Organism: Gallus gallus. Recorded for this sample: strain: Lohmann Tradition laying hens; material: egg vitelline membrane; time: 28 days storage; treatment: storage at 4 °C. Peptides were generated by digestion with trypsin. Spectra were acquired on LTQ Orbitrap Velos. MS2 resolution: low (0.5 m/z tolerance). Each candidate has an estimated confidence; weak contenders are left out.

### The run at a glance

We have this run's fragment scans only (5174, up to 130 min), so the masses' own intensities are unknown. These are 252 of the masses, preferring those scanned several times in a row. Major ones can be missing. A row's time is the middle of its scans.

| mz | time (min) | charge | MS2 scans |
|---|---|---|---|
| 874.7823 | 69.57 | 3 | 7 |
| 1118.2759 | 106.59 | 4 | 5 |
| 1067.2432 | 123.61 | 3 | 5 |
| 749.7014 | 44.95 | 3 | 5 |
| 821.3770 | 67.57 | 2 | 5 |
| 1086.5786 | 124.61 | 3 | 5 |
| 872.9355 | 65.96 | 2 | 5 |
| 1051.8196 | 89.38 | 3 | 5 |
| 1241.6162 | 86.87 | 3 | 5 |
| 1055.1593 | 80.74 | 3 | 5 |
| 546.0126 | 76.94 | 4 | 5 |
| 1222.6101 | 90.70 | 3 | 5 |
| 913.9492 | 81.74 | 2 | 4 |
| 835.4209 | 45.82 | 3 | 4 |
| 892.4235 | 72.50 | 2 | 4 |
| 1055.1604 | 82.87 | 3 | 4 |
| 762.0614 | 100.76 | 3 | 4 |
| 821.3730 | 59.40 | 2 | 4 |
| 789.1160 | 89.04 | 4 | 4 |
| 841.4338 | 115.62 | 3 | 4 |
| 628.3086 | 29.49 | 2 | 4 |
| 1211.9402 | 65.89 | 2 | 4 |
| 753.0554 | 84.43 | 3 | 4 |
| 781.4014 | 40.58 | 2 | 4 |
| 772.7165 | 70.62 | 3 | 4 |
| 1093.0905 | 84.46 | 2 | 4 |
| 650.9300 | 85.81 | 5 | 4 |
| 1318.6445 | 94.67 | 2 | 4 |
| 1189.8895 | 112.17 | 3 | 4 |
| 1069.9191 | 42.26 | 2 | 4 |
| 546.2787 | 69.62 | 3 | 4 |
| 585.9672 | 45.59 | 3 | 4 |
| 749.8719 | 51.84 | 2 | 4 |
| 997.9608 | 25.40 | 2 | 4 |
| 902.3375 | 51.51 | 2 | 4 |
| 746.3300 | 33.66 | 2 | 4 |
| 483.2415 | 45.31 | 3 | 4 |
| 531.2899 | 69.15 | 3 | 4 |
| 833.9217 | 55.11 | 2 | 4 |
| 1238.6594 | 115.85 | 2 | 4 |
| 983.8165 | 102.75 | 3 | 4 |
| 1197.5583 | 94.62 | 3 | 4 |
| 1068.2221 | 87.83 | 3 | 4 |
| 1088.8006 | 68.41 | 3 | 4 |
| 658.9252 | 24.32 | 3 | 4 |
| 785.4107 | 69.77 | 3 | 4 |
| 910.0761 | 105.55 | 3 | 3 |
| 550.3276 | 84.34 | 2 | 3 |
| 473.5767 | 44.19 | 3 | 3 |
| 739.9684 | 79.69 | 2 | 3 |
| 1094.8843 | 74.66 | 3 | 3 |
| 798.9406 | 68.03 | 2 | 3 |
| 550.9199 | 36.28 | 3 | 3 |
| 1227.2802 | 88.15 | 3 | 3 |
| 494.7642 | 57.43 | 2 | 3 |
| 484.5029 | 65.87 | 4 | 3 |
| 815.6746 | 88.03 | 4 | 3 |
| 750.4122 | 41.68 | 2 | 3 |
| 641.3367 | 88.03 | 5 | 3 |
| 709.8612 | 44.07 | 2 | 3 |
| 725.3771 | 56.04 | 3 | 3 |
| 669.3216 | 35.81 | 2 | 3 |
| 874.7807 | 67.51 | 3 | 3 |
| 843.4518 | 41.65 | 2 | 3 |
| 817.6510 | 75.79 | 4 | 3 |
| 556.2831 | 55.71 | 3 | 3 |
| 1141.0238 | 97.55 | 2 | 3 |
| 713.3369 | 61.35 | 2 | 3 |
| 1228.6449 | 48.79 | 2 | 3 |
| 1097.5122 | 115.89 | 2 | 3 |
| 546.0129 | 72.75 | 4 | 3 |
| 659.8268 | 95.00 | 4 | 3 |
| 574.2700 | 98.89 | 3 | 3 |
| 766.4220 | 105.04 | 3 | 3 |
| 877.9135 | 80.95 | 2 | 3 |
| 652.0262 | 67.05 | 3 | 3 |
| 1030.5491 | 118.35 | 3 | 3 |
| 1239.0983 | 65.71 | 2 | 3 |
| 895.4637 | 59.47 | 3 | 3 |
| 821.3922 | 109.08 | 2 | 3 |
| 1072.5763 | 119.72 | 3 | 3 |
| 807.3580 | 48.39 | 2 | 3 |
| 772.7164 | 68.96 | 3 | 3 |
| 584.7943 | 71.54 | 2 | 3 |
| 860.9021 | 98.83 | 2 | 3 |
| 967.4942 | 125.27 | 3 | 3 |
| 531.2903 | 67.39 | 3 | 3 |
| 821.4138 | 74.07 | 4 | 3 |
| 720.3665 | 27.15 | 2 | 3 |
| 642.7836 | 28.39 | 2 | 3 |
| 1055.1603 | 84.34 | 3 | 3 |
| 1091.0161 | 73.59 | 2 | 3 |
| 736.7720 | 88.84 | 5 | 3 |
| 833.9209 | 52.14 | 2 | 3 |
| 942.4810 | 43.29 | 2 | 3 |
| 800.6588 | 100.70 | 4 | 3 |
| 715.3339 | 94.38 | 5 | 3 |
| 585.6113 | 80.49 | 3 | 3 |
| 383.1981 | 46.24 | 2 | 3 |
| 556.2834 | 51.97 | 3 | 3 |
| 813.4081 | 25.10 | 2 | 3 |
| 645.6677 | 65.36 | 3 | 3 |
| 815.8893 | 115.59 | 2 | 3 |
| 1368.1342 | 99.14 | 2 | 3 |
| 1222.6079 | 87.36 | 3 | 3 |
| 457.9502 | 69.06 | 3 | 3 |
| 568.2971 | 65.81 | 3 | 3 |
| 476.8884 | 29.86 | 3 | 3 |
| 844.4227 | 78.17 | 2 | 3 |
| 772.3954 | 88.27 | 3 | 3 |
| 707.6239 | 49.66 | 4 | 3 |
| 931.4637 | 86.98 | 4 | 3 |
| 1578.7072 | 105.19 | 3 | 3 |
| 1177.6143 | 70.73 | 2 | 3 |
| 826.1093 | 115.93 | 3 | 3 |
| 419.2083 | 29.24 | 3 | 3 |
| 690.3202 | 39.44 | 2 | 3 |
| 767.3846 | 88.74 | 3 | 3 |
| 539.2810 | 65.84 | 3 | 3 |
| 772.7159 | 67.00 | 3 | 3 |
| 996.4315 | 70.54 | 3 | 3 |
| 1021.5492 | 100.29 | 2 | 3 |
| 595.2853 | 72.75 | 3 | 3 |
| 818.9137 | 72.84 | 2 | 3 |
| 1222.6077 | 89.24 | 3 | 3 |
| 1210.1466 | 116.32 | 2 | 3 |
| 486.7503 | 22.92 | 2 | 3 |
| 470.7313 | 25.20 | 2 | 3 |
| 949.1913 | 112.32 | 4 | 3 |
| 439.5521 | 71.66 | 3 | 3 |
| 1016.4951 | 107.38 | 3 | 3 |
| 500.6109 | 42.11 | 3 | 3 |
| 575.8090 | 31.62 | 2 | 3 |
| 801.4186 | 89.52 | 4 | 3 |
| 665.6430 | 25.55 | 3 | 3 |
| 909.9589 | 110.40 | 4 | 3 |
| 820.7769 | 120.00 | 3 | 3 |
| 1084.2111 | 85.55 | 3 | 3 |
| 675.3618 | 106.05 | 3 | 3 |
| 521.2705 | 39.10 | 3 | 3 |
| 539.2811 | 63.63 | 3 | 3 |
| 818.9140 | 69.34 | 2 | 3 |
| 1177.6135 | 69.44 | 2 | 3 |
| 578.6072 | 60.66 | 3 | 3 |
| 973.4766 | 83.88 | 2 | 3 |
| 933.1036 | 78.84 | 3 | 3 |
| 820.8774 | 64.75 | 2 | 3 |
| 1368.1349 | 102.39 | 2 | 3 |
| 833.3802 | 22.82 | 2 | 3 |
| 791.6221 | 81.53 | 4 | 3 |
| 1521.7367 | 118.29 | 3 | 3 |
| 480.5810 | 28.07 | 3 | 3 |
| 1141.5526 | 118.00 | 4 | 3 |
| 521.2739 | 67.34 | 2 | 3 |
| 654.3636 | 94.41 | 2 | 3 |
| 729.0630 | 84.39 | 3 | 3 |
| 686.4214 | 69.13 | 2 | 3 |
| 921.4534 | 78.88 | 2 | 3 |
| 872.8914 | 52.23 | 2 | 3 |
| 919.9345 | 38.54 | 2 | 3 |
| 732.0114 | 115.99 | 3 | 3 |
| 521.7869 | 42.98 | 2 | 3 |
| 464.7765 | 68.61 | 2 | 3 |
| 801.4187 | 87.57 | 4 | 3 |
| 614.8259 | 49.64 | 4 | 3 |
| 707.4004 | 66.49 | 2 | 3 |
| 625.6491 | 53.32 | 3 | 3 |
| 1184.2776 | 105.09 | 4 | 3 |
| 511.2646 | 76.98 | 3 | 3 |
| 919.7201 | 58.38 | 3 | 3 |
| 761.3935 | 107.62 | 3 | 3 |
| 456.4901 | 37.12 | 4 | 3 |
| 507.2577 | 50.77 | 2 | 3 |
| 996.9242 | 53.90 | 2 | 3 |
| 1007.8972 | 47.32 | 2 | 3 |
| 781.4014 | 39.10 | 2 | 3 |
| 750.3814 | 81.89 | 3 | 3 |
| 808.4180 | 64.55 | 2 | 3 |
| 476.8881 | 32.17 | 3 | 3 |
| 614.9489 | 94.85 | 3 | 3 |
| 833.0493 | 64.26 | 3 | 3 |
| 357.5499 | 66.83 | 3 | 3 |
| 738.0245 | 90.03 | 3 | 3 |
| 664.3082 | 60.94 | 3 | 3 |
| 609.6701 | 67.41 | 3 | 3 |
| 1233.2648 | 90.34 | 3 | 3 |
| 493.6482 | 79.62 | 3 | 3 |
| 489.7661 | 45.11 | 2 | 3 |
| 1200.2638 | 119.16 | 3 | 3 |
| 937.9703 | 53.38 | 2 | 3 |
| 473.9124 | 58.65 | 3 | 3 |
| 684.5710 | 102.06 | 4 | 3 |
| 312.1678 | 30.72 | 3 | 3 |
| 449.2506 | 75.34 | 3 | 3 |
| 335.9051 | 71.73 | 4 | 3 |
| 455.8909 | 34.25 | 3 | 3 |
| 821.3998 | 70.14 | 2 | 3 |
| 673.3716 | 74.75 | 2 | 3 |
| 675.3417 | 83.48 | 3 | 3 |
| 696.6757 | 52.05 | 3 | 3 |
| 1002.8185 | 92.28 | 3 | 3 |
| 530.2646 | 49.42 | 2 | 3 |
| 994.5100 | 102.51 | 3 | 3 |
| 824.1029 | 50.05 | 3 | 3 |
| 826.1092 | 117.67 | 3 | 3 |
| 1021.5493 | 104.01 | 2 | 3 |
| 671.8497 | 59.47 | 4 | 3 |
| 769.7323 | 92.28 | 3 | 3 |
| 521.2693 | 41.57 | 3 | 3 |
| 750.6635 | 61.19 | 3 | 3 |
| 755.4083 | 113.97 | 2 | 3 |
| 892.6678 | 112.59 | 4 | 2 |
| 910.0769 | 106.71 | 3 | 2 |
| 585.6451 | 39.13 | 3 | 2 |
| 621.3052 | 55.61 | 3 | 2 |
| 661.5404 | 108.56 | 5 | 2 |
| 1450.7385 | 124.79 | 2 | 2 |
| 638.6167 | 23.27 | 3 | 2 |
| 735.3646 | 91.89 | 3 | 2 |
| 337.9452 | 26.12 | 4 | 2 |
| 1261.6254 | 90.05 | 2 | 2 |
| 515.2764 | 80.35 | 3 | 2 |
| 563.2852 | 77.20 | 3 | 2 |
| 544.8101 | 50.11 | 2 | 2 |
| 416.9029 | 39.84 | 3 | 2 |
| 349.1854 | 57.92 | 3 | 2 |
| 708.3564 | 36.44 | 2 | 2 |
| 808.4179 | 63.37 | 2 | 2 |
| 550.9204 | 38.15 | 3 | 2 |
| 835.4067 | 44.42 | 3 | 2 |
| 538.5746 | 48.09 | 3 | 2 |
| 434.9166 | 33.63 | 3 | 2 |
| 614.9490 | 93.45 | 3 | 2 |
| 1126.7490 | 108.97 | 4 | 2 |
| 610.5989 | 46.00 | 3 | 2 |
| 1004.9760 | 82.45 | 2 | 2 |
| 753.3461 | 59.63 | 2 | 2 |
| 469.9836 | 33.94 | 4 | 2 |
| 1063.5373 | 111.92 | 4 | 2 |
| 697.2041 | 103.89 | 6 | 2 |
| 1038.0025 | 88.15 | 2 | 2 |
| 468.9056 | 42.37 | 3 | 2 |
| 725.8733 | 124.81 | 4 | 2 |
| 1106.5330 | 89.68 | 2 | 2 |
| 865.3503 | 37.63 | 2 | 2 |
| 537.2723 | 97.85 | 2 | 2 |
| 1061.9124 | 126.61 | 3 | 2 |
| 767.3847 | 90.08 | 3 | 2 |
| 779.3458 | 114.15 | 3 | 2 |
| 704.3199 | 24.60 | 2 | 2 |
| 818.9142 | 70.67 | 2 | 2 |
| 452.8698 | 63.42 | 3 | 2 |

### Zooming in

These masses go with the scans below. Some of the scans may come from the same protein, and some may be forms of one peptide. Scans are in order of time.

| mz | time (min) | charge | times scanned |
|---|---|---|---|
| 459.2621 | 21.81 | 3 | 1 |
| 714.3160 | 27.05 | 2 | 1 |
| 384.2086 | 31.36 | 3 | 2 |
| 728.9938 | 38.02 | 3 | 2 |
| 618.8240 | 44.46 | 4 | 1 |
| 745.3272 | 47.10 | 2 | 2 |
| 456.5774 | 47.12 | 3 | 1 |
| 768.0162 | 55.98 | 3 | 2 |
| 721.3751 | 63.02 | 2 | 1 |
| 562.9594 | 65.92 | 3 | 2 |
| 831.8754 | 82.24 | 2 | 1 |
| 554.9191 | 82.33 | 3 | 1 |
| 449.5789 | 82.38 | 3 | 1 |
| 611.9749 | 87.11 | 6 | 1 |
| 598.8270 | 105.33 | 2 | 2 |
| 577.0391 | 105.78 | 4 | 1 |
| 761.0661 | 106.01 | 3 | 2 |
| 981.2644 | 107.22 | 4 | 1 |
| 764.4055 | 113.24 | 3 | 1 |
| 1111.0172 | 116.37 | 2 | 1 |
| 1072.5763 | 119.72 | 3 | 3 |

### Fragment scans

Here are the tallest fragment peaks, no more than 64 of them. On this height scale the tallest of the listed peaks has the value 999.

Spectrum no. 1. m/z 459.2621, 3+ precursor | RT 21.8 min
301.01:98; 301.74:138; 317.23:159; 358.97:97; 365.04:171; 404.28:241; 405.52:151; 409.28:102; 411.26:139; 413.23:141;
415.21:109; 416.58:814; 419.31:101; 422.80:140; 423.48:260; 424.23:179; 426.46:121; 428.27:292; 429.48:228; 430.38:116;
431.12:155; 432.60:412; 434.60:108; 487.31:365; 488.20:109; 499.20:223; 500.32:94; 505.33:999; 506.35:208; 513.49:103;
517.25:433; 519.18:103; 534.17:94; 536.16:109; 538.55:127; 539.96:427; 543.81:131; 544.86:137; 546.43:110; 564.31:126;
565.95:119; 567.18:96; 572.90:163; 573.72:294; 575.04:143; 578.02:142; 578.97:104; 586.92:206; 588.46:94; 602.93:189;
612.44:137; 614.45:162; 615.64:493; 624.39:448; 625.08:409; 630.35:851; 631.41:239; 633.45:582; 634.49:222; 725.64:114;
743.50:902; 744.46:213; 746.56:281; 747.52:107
Annotated peaks:
| m/z | ion |
|---|---|
| 317.23 | y3 +LGK |
| 404.28 | y4 +S |
| 505.33 | y5 +T |
| 633.45 | y6 +K |
| 746.56 | y7 +I |
| 416.58 | y11+++ |
| 517.25 | b4 |
| 630.35 | b5 +I |
| 743.50 | b6 +I |
| 586.92 | b10++ |
| 615.64 | b11++ +G |
| 499.20 | b4-H2O |
| 500.32 | b4-H2O 13C |
| 506.35 | y5 13C |
| 631.41 | b5 13C |
| 634.49 | y6 13C |
| 744.46 | b6 13C |
| 747.52 | y7 13C |
Peptide call: ERC[Carbamidomethyl]AIIKTSLGK, probability 0.99
Source protein: HEP21 secreted LY6/PLAUR domain containing, MHCB region (HEP21, E6N1V2)

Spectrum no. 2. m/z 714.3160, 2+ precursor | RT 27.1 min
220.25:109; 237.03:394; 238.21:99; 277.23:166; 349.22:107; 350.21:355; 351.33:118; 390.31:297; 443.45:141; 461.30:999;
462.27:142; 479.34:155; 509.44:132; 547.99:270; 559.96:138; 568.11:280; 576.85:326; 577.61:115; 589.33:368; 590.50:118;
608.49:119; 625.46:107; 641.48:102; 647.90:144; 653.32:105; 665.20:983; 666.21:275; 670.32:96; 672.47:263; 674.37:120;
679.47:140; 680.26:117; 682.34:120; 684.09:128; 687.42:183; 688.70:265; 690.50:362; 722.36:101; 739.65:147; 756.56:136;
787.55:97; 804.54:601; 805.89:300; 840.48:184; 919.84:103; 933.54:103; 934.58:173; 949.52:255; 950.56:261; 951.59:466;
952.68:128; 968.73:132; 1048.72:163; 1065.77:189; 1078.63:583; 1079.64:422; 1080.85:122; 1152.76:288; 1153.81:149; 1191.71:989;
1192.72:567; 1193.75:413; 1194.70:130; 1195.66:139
Annotated peaks:
| m/z | ion |
|---|---|
| 349.22 | y3 +DSK |
| 509.44 | y4 +C[Carbamidomethyl] |
| 672.47 | y5 +Y |
| 949.52 | y7 +NY |
| 1078.63 | y8 +E |
| 1191.71 | y9 +I |
| 665.20 | y10++ +H |
| 237.03 | b2 +VH |
| 350.21 | b3 +I |
| 479.34 | b4 +E |
| 756.56 | b6 +NY |
| 461.30 | b4-H2O |
| 351.33 | b3 13C |
| 462.27 | b4-H2O 13C |
| 1192.72 | y9 13C |
Peptide call: VHIENYYC[Carbamidomethyl]DSK, probability 0.99
Source protein: Mucin-5AC (A0A8V1A049)

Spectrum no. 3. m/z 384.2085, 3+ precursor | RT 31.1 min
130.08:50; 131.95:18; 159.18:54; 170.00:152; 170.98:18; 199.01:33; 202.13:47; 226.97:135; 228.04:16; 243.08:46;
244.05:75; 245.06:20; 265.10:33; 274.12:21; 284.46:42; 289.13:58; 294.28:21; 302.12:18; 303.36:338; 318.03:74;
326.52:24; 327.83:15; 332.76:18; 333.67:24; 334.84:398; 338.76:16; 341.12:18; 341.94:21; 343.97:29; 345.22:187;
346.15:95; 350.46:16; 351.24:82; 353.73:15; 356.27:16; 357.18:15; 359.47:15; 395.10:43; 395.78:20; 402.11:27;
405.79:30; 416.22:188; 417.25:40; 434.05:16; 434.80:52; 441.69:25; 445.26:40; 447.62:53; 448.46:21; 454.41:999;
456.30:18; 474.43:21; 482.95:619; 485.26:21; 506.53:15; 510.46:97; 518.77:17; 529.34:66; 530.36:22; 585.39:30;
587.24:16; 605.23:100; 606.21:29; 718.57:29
Annotated peaks:
| m/z | ion |
|---|---|
| 274.12 | y2 +VR |
| 345.22 | y3 +A |
| 416.22 | y4 +A |
| 529.34 | y5 +L |
| 333.67 | y6++ +H |
| 405.79 | y8++ +GS |
| 454.41 | y9++ +P |
| 303.36 | y9+++ |
| 482.95 | y10++ +G |
| 244.05 | b2 +WG |
| 485.26 | b5 +PGS |
| 417.25 | y4 13C |
| 530.36 | y5 13C |
Peptide call: WGPGSHLAAVR, probability 0.99
Source protein: Ovocleidin-17 (Q9PRS8)

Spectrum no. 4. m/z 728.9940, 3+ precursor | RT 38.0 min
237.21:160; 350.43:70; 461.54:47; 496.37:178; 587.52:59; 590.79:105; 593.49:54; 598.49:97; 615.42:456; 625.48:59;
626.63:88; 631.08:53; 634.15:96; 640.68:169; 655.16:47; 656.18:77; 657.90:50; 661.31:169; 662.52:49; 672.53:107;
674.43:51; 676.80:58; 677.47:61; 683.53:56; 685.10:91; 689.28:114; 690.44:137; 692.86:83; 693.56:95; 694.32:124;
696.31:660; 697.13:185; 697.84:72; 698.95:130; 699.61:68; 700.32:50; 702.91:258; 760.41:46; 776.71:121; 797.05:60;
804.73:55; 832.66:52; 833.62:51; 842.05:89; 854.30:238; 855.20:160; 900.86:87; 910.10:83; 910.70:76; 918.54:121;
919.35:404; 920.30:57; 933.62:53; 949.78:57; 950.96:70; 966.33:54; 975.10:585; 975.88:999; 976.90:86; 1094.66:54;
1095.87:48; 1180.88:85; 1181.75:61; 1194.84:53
Annotated peaks:
| m/z | ion |
|---|---|
| 661.31 | y6 |
| 496.37 | y9++ +SKD |
| 634.15 | y11++ +C[Carbamidomethyl]D |
| 797.05 | y13++ +YY |
| 854.30 | y14++ +N |
| 918.54 | y15++ +E |
| 975.10 | y16++ +I |
| 237.21 | b2 +VH |
| 350.43 | b3 +I |
| 593.49 | b5 +EN |
| 919.35 | b7 +YY |
| 696.31 | y17+++ or b11-H2O++ |
| 920.30 | b7 13C |
Peptide call: VHIENYYC[Carbamidomethyl]DSKDGLSC[Carbamidomethyl]PK, probability 0.90
Source protein: Mucin-5AC (A0A8V1A049)

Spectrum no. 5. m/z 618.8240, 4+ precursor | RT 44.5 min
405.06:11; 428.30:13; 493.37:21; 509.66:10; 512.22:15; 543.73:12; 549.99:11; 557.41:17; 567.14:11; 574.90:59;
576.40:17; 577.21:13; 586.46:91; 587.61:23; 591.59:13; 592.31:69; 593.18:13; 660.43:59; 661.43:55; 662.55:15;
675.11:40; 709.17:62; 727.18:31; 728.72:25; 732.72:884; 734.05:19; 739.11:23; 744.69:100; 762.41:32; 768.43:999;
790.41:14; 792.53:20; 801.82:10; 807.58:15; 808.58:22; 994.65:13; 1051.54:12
Annotated peaks: no assignments
Peptide call: no confident match

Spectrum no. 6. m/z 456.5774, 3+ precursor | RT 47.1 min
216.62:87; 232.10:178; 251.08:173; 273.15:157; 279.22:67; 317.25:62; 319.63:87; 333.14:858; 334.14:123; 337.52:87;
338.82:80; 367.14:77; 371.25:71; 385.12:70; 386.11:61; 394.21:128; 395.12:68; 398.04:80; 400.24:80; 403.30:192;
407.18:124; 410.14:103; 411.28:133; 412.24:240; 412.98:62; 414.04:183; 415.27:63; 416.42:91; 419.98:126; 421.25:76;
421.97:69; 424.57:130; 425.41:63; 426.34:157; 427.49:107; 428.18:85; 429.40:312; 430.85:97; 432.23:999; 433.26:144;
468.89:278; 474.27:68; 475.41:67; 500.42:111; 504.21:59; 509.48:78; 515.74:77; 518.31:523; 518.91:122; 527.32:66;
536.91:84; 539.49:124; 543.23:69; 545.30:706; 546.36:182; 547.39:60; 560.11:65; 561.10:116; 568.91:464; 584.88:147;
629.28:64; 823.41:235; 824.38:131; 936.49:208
Annotated peaks:
| m/z | ion |
|---|---|
| 232.10 | y2 +GR |
| 333.14 | y3 +T |
| 432.23 | y4 +V |
| 216.62 | y4++ |
| 545.30 | y5 +L |
| 273.15 | y5++ |
| 337.52 | y6++ +E |
| 407.18 | b3 +DYK |
| 823.41 | b7 |
| 412.24 | b7++ |
| 936.49 | b8 +L |
| 468.89 | b8++ |
| 518.31 | b9++ +V |
| 568.91 | b10++ +T |
| 527.32 | y5-H2O |
| 338.82 | b6-H2O++ |
| 403.30 | b7-H2O++ |
| 251.08 | a2 |
| 433.26 | y4 13C |
| 546.36 | y5 13C |
| 824.38 | b7 13C |
Peptide call: DYKVSTELVTGR, probability 0.99
Source protein: Vitellogenin-2 (VTG2, P02845)

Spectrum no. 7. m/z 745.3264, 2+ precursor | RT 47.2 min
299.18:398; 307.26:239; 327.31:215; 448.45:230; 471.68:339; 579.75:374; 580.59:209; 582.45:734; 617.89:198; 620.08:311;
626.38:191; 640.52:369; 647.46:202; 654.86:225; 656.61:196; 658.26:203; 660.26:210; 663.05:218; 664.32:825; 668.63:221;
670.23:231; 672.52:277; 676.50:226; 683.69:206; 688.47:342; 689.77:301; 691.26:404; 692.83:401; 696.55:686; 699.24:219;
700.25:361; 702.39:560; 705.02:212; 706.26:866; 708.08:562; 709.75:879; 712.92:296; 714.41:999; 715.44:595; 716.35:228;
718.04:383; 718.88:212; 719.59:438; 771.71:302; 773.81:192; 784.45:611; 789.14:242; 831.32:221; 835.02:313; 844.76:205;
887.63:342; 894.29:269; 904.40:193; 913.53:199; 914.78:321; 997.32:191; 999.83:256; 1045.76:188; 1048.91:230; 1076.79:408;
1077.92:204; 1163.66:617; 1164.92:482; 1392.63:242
Annotated peaks:
| m/z | ion |
|---|---|
| 307.26 | y2 +C[Carbamidomethyl]K |
| 656.61 | y4 +YW |
| 784.45 | y5 +K |
| 913.53 | y6 +E |
| 1076.79 | y7 +Y |
| 1163.66 | y8 +S |
| 582.45 | y8++ |
| 327.31 | b2 +YY |
| 706.26 | b5 +SYE |
| 997.32 | b7 +KY |
| 672.52 | b9++ +WC[Carbamidomethyl] |
| 448.45 | y6-H2O++ |
| 299.18 | a2 |
| 1077.92 | y7 13C |
Peptide call: YYSYEKYWC[Carbamidomethyl]K, probability 0.99
Source protein: Polymeric immunoglobulin receptor (PIGR, A0A8V1ACV0)

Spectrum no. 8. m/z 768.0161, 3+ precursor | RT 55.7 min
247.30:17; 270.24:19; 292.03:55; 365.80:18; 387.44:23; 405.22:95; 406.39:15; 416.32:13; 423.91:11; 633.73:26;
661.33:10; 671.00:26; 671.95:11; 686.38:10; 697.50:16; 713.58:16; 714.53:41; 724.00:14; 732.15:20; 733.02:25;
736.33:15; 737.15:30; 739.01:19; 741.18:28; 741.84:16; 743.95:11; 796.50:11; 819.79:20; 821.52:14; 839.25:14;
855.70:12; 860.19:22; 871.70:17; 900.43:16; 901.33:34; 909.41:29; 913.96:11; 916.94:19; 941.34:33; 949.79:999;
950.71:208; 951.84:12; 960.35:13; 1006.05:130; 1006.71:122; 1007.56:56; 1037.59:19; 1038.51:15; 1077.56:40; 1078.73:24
Annotated peaks:
| m/z | ion |
|---|---|
| 909.41 | y7 |
| 741.18 | y12++ |
| 901.33 | y15++ +YVG |
| 949.79 | y16++ +P |
| 1006.05 | y17++ +I |
| 671.00 | y17+++ |
| 292.03 | b2 +YK |
| 405.22 | b3 +I |
| 406.39 | b3 13C |
Peptide call: YKIPYVGC[Carbamidomethyl]FHGANETTC[Carbamidomethyl]ER, probability 0.90
Source protein: HEP21 secreted LY6/PLAUR domain containing, MHCB region (HEP21, E6N1V2)

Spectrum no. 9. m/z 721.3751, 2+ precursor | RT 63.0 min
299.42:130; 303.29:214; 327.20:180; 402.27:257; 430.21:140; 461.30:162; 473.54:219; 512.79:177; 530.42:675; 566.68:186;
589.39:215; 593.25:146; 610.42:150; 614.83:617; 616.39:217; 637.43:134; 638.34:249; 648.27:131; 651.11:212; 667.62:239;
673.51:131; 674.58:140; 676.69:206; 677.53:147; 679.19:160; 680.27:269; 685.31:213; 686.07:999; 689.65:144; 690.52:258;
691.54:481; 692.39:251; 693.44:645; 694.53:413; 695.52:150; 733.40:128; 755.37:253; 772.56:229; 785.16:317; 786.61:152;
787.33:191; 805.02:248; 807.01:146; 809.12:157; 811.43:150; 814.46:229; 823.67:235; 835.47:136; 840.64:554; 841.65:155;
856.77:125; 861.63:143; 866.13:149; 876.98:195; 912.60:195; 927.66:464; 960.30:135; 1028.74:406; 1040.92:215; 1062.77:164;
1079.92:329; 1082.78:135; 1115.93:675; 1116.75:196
Annotated peaks:
| m/z | ion |
|---|---|
| 303.29 | y2 +QR |
| 402.27 | y3 +V |
| 473.54 | y4 +A |
| 530.42 | y5 +G |
| 693.44 | y6 +Y |
| 840.64 | y7 +F |
| 927.66 | y8 +S |
| 1028.74 | y9 +T |
| 1115.93 | y10 +S |
| 614.83 | y11++ +I |
| 686.07 | y13++ +AA |
| 327.20 | b4 |
| 912.60 | b9 |
| 299.42 | a4 |
| 841.65 | y7 13C |
| 1116.75 | y10 13C |
Peptide call: AAAISTSFYGAVQR, probability 0.99
Source protein: Agrin (AGRN, P31696)

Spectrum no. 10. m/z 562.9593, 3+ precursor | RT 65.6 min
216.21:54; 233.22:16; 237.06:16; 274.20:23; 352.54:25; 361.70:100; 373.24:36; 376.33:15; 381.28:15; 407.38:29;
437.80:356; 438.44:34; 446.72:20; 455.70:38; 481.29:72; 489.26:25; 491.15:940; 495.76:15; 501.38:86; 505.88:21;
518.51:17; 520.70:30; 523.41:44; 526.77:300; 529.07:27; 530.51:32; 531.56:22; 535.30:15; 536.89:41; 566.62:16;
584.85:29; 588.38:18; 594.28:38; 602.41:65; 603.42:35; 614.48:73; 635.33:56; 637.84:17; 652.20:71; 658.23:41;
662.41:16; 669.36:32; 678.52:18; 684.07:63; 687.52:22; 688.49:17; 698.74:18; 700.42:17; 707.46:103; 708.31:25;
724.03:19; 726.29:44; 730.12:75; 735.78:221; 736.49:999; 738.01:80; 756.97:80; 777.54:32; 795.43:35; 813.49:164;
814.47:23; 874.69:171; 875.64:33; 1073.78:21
Annotated peaks:
| m/z | ion |
|---|---|
| 274.20 | y2 +VR |
| 373.24 | y3 +V |
| 501.38 | y4 +Q |
| 614.48 | y5 +L |
| 777.54 | y6 +Y |
| 874.69 | y7 +P |
| 437.80 | y7++ |
| 481.29 | y8++ +S |
| 726.29 | b6 |
| 813.49 | b7 +S |
| 407.38 | b7++ |
| 455.70 | b8++ +P |
| 707.46 | b12++ |
| 756.97 | b13++ +V |
| 795.43 | b7-H2O |
| 814.47 | b7 13C |
| 875.64 | y7 13C |
Peptide call: HVTIDC[Carbamidomethyl]SPYLQVVR, probability 0.99
Source protein: Ovoinhibitor (SPINK5, P10184)

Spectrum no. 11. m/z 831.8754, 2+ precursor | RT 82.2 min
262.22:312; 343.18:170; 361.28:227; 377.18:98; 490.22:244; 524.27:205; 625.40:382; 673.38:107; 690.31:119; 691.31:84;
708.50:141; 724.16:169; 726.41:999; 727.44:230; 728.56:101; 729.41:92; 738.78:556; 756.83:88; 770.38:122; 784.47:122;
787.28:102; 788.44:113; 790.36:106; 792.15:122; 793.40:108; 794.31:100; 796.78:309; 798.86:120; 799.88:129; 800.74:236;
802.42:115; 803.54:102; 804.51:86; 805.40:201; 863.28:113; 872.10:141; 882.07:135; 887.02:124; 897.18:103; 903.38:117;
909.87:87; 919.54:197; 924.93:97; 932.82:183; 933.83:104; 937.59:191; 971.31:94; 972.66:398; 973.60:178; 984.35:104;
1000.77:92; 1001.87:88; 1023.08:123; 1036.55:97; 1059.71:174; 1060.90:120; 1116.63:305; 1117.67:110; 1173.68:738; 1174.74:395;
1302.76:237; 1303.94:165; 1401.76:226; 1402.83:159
Annotated peaks:
| m/z | ion |
|---|---|
| 262.22 | y2 +SR |
| 377.18 | y3 +D |
| 524.27 | y4 +F |
| 625.40 | y5 +T |
| 726.41 | y6 +T |
| 972.66 | y8 +FV |
| 1059.71 | y9 +S |
| 1116.63 | y10 +G |
| 1173.68 | y11 +G |
| 1302.76 | y12 +E |
| 361.28 | b3 +C[Carbamidomethyl]SL |
| 490.22 | b4 +E |
| 937.59 | b9 |
| 1401.76 | b13 |
| 343.18 | b3-H2O |
| 673.38 | b7-H2O |
| 919.54 | b9-H2O |
| 708.50 | y13++ or y6-H2O |
| 727.44 | y6 13C |
| 973.60 | y8 13C |
| 1060.90 | y9 13C |
| 1117.67 | y10 13C |
| 1174.74 | y11 13C |
| 1303.94 | y12 13C |
| 1402.83 | b13 13C |
Peptide call: C[Carbamidomethyl]SLEGGSFVTTFDSR, probability 0.99
Source protein: Mucin-6 (MUC6, F1NBL0)

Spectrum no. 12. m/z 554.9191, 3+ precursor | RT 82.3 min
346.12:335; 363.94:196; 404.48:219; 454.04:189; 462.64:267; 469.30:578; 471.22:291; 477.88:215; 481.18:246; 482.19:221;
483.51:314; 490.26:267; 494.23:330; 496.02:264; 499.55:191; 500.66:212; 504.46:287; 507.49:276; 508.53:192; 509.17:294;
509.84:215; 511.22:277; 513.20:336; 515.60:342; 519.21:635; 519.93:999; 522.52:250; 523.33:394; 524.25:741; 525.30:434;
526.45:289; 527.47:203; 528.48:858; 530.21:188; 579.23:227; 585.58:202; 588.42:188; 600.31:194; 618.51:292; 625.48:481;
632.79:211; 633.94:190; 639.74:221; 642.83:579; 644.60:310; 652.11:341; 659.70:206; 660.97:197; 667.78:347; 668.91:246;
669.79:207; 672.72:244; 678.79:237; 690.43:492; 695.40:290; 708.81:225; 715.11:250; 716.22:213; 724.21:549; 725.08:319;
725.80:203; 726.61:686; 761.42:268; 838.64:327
Same neutral mass as scan 11, at another charge and at about the same time. The peaks in common include scan 11's b4, y4, y5 and y6.
Annotated peaks:
| m/z | ion |
|---|---|
| 524.25 | y4 |
| 625.48 | y5 +T |
| 726.61 | y6 +T |
| 652.11 | y12++ |
| 708.81 | y13++ +L |
| 490.26 | b4 |
| 838.64 | b8 |
| 469.30 | b9++ +V |
| 519.93 | b10++ +T |
Peptide call: C[Carbamidomethyl]SLEGGSFVTTFDSR, probability 0.99
Source protein: Mucin-6 (MUC6, F1NBL0)

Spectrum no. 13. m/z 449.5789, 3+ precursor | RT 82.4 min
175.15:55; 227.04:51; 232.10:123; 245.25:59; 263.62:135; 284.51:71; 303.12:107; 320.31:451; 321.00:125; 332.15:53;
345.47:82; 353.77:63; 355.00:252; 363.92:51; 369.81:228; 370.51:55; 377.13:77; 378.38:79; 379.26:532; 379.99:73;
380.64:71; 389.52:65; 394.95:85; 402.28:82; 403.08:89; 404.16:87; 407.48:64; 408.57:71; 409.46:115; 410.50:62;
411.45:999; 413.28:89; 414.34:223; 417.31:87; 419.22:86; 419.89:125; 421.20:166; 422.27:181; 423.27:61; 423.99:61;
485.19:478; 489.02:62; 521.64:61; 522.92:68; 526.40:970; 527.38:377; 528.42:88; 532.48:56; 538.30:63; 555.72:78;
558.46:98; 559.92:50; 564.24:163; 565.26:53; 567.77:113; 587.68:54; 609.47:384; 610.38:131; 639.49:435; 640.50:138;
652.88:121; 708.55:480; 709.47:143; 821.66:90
Annotated peaks:
| m/z | ion |
|---|---|
| 175.15 | y1 +R |
| 232.10 | y2 +G |
| 379.26 | y3 +F |
| 526.40 | y4 +F |
| 639.49 | y5 +L |
| 320.31 | y5++ |
| 369.81 | y6++ +V |
| 538.30 | b5 |
| 609.47 | b6 +A |
| 708.55 | b7 +V |
| 355.00 | b7++ |
| 821.66 | b8 +L |
| 411.45 | b8++ |
| 485.19 | b9++ +F |
| 558.46 | b10++ +F |
| 527.38 | y4 13C |
| 610.38 | b6 13C |
| 640.50 | y5 13C |
| 709.47 | b7 13C |
Peptide call: HIATDAVLFFGR, probability 0.99
Source protein: Ovalbumin (SERPINB14, P01012) (or a close relative)

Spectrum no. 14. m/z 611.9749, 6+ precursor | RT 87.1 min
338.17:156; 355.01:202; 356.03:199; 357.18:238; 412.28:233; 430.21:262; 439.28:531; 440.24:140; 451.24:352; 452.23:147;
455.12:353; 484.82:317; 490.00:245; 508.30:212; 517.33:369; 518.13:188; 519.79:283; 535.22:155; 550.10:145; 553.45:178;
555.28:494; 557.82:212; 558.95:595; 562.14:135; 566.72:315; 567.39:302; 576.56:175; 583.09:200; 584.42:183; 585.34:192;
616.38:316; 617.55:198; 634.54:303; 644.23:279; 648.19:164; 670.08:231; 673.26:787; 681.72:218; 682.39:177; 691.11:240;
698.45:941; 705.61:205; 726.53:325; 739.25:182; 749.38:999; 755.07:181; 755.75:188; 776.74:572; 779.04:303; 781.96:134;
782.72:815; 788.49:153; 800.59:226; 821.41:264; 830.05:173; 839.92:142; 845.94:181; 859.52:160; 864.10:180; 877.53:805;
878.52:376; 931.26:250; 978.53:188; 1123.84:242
Annotated peaks: no assignments
Peptide call: none found

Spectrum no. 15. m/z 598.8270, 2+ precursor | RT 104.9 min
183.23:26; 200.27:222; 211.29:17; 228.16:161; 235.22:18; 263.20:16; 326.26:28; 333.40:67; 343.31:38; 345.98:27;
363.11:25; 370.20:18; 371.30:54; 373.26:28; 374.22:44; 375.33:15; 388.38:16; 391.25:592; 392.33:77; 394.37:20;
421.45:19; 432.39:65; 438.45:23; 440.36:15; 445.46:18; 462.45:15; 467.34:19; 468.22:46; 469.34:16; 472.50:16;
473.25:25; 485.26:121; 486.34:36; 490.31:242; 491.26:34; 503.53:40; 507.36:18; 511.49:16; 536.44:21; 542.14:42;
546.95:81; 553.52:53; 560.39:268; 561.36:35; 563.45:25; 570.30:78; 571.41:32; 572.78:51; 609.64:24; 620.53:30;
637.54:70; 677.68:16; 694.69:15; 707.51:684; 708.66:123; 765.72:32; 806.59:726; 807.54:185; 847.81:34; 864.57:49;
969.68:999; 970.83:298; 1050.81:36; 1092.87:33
Annotated peaks:
| m/z | ion |
|---|---|
| 333.40 | y2 +WK |
| 432.39 | y3 +V |
| 503.53 | y4 +A |
| 560.39 | y5 +G |
| 707.51 | y6 +F |
| 806.59 | y7 +V |
| 969.68 | y8 +Y |
| 228.16 | b2 +NL |
| 391.25 | b3 +Y |
| 490.31 | b4 +V |
| 637.54 | b5 +F |
| 864.57 | b8 +GAV |
| 1050.81 | b9 +W |
| 373.26 | b3-H2O |
| 374.22 | b3-NH3 |
| 473.25 | b4-NH3 |
| 620.53 | b5-NH3 |
| 200.27 | a2 |
| 485.26 | y8++ or y4-H2O |
| 375.33 | b3-NH3 13C |
| 392.33 | b3 13C |
| 491.26 | b4 13C |
| 561.36 | y5 13C |
| 708.66 | y6 13C |
| 807.54 | y7 13C |
| 970.83 | y8 13C |
Peptide call: NLYVFGAVWK, probability 0.99
Source protein: Chicken beta-microseminoprotein-like 3 (A0A8M0FGD4)

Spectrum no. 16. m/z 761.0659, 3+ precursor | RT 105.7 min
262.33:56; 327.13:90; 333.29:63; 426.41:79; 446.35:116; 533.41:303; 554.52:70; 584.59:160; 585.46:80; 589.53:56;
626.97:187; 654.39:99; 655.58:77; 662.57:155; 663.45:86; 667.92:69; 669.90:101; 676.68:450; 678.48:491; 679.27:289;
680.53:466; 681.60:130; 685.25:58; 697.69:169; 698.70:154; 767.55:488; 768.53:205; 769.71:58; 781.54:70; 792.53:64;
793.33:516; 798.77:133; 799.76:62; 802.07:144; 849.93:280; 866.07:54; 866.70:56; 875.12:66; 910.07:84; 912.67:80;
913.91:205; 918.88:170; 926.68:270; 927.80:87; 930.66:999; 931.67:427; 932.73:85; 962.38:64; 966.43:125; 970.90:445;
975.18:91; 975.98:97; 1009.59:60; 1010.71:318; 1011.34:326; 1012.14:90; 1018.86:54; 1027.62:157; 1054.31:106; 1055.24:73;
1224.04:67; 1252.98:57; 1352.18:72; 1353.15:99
Annotated peaks:
| m/z | ion |
|---|---|
| 262.33 | y2 +SR |
| 333.29 | y3 +A |
| 446.35 | y4 +L |
| 533.41 | y5 +S |
| 680.53 | y6 +F |
| 767.55 | y7 +S |
| 930.66 | y8 +Y |
| 678.48 | y12++ |
| 793.33 | y14++ +TK |
| 849.93 | y15++ +I |
| 913.91 | y16++ +Q |
| 970.90 | y17++ +N |
| 685.25 | y18+++ +L |
| 584.59 | b5 |
| 697.69 | b6 +I |
| 926.68 | b8 +TK |
| 1252.98 | b11 +PND |
| 626.97 | b11++ |
| 676.68 | b12++ +V |
| 875.12 | b15++ +YSF |
| 918.88 | b16++ +S |
| 975.18 | b17++ +L |
| 1010.71 | b18++ +A |
| 1054.31 | b19++ +S |
| 662.57 | y6-H2O |
| 912.67 | y8-H2O |
| 781.54 | b7-NH3 |
| 866.07 | b15-H2O++ |
| 585.46 | b5 13C |
| 663.45 | y6-H2O 13C |
| 681.60 | y6 13C |
| 768.53 | y7 13C |
| 927.80 | b8 13C |
| 931.67 | y8 13C |
Peptide call: DILNQITKPNDVYSFSLASR, probability 0.99
Source protein: Ovalbumin (SERPINB14, P01012)

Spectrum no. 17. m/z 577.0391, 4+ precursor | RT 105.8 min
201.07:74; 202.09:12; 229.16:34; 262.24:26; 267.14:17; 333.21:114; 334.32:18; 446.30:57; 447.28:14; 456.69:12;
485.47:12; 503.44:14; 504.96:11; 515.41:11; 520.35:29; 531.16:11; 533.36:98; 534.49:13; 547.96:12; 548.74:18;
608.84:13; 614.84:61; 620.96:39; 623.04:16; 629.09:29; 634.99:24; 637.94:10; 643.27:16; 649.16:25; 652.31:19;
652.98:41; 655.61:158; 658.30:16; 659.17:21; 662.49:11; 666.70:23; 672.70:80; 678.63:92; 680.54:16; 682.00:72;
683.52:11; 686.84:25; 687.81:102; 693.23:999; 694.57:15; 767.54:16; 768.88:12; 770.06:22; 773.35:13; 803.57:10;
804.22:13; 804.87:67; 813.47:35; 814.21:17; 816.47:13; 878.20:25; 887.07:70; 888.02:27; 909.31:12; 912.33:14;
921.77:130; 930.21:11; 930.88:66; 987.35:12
Relative to scan 16, this peptide measures about 23.95 Da heavier. Recurring here: that scan's y2, y3, y4 and y5. Moved by the same mass, divided by the ion's charge: scan 16's b15++ to 887.07, y18+++ to 693.23.
Annotated peaks:
| m/z | ion |
|---|---|
| 262.24 | y2 +SR |
| 333.21 | y3 +A |
| 446.30 | y4 +L |
| 533.36 | y5 +S |
| 655.61 | y17+++ |
| 693.23 | y18+++ +L |
| 229.16 | b2 +DI |
| 770.06 | b13++ |
| 813.47 | b14++ +S |
| 887.07 | b15++ +F |
| 921.77 | b16-H2O++ |
| 201.07 | a2 |
| 447.28 | y4 13C |
| 534.49 | y5 13C |
Peptide call: DILNQITKPNDVYSFSLASR with an aluminium ion in place of three protons (+23.958 Da); the site is not settled, probability 0.90
Source protein: Ovalbumin (SERPINB14, P01012)

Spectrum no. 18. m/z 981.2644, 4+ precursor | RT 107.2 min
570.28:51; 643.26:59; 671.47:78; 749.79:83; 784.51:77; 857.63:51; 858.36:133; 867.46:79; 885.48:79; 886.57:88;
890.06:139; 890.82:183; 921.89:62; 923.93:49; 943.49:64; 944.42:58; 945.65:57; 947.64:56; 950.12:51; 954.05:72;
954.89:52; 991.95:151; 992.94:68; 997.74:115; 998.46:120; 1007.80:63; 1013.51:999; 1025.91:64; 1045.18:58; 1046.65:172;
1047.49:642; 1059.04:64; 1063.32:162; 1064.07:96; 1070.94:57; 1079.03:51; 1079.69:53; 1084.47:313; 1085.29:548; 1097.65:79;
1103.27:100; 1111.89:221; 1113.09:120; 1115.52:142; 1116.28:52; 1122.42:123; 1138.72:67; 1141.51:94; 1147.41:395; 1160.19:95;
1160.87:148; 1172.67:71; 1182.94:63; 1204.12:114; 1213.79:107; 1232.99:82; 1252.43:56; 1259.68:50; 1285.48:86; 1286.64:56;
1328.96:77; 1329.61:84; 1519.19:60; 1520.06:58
Annotated peaks:
| m/z | ion |
|---|---|
| 890.06 | y15++ |
| 954.05 | y16++ +K |
| 997.74 | y17++ +S |
| 1047.49 | y18++ +V |
| 1147.41 | y20++ +AE |
| 1204.12 | y21++ +L |
| 1285.48 | y22++ +Y |
| 1328.96 | y23++ +S |
| 1084.47 | y29+++ |
| 1160.19 | y32+++ +GGI |
| 671.47 | b7 |
| 784.51 | b8 +L |
| 885.48 | b9 +T |
| 867.46 | b9-H2O |
| 1063.32 | b21-H2O++ |
| 1329.61 | b26-H2O++ |
| 1111.89 | y19++ or b22-H2O++ |
Peptide call: APDC[Carbamidomethyl]GGILTPLGLSYLAEVSKPHAEVVLRQDLM[Oxidation]AQR as its M+1 isotope, probability 0.90
Source protein: OvoglobulinG2 type AA (G2, I0J172)

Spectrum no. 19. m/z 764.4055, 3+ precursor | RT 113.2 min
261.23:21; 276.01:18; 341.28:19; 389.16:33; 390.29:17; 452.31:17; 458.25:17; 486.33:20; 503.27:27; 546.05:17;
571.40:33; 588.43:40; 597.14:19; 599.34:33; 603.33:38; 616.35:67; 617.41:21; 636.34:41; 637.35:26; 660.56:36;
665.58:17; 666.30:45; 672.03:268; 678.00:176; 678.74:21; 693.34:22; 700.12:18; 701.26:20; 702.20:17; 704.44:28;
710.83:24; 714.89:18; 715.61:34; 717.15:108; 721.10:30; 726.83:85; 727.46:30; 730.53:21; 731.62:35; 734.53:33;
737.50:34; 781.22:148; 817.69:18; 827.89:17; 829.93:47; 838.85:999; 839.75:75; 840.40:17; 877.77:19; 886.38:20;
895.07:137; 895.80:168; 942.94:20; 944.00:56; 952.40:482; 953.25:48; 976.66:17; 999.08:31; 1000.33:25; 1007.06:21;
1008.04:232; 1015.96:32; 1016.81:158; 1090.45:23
Annotated peaks:
| m/z | ion |
|---|---|
| 636.34 | y5 |
| 660.56 | y11++ |
| 717.15 | y12++ +L |
| 781.22 | y14++ +GA |
| 838.85 | y15++ +N[Deamidated] |
| 895.07 | y16++ +L |
| 952.40 | y17++ +N |
| 1015.96 | y18++ +Q |
| 678.00 | y18+++ |
| 726.83 | y19+++ +F |
| 261.23 | b2 +IF |
| 389.16 | b3 +Q |
| 503.27 | b4 +N |
| 616.35 | b5 +L |
| 486.33 | b4-NH3 |
| 599.34 | b5-NH3 |
| 617.41 | b5 13C |
Peptide call: IFQNLN[Deamidated]GALDEVVLKFENAR, probability 0.25 or IFQNLNGALDEVVLKFEN[Deamidated]AR, probability 0.20
The fragments leave the site open.
Source protein: Procollagen-lysine,2-oxoglutarate 5-dioxygenase 1 (PLOD1, P24802), if the peptide is right

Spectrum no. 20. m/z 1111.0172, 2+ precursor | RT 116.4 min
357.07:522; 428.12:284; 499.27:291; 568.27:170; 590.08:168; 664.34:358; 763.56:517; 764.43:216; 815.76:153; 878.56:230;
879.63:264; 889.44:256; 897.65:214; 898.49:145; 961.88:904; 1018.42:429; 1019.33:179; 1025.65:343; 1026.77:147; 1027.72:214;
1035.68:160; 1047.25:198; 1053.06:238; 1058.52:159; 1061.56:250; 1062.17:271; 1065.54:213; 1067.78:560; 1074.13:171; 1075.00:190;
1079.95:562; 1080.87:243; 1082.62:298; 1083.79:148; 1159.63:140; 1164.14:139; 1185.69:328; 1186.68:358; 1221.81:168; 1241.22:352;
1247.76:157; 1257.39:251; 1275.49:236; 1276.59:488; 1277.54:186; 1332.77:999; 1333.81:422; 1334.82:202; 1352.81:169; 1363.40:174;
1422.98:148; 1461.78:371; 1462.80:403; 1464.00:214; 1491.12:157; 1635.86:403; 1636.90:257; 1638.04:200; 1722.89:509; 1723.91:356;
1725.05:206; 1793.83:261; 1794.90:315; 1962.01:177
Annotated peaks:
| m/z | ion |
|---|---|
| 664.34 | y5 |
| 763.56 | y6 +V |
| 878.56 | y7 +D |
| 1082.62 | b11 |
| 1962.01 | b18 |
| 879.63 | y15-H2O++ |
| 428.12 | b5-H2O |
| 499.27 | b6-H2O |
| 764.43 | y6 13C |
| 1083.79 | b11 13C |
Peptide call: MGSIGAASMEFC[Propionamide]SDVFKELK, probability 0.30
Source protein: a variant or close relative of Ovalbumin (SERPINB14, P01012), if the peptide is right

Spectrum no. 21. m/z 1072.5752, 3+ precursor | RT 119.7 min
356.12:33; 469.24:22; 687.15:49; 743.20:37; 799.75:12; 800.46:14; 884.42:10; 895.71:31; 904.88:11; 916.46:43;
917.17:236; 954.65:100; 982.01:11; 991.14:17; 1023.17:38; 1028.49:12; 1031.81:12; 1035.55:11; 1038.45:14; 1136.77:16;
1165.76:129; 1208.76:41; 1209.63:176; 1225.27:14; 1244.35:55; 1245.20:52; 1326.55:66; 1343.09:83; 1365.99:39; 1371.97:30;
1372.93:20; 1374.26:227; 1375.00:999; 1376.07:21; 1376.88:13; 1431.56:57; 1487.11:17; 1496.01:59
Annotated peaks:
| m/z | ion |
|---|---|
| 743.20 | y13++ |
| 1208.76 | y22++ |
| 1244.35 | y23++ +A |
| 1374.26 | y25++ +PY |
| 954.65 | y26+++ +L |
| 356.12 | b3 +ILE |
| 469.24 | b4 +L |
| 800.46 | b7 +PYA |
Peptide call: ILELPYASGDLSM[Oxidation]LVLLPDEVSGLERIEK, probability 0.90
Source protein: Ovalbumin-related protein Y (SERPINB14B, P01014)

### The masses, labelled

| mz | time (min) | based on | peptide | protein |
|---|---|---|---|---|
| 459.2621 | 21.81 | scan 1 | ERC[Carbamidomethyl]AIIKTSLGK | HEP21 |
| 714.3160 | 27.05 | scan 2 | VHIENYYC[Carbamidomethyl]DSK | Mucin-5AC (A0A8V1A049) |
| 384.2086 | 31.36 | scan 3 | WGPGSHLAAVR | Ovocleidin-17 (Q9PRS8) |
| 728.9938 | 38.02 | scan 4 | VHIENYYC[Carbamidomethyl]DSKDGLSC[Carbamidomethyl]PK | Mucin-5AC (A0A8V1A049) |
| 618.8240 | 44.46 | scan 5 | unassigned | - |
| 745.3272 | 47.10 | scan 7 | YYSYEKYWC[Carbamidomethyl]K | PIGR |
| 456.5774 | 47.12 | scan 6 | DYKVSTELVTGR | VTG2 |
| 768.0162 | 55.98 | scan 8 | YKIPYVGC[Carbamidomethyl]FHGANETTC[Carbamidomethyl]ER | HEP21 |
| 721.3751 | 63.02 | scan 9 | AAAISTSFYGAVQR | AGRN |
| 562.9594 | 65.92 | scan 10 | HVTIDC[Carbamidomethyl]SPYLQVVR | SPINK5 |
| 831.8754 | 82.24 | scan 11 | C[Carbamidomethyl]SLEGGSFVTTFDSR | MUC6 |
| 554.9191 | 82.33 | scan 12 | C[Carbamidomethyl]SLEGGSFVTTFDSR | MUC6 |
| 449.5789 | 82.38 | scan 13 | HIATDAVLFFGR | SERPINB14 (or a close relative) |
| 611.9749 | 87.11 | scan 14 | unassigned | - |
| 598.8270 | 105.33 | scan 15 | NLYVFGAVWK | Chicken beta-microseminoprotein-like 3 (A0A8M0FGD4) |
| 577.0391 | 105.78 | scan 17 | DILNQITKPNDVYSFSLASR, carrying an aluminium ion in place of three protons (+23.958 Da) at an undetermined site | SERPINB14 |
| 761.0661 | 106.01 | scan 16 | DILNQITKPNDVYSFSLASR | SERPINB14 |
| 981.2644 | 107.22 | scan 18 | APDC[Carbamidomethyl]GGILTPLGLSYLAEVSKPHAEVVLRQDLM[Oxidation]AQR as its M+1 isotope | OvoglobulinG2 type AA (I0J172) |
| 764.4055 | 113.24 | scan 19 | IFQNLN[Deamidated]GALDEVVLKFENAR (only a guess) | PLOD1, if the peptide is right |
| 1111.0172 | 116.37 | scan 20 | MGSIGAASMEFC[Propionamide]SDVFKELK (only a guess) | a variant or close relative of SERPINB14, if the peptide is right |
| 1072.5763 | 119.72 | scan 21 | ILELPYASGDLSM[Oxidation]LVLLPDEVSGLERIEK | SERPINB14B |

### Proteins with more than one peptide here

- Scans 1 and 8: 2 peptides of HEP21 secreted LY6/PLAUR domain containing, MHCB region (HEP21, E6N1V2). These scans cover residues 27-45 and 47-58 of its 107 residues.
- Scans 2 and 4: 2 peptides of Mucin-5AC (A0A8V1A049). These scans cover residues 244-261 of its 885 residues.
- Scans 13, 16 and 17: 2 peptides of Ovalbumin (SERPINB14, P01012). These scans cover residues 86-105 and 371-382 of its 386 residues. 1 of the peptides could also come from a close relative. Scan 20 may belong here too.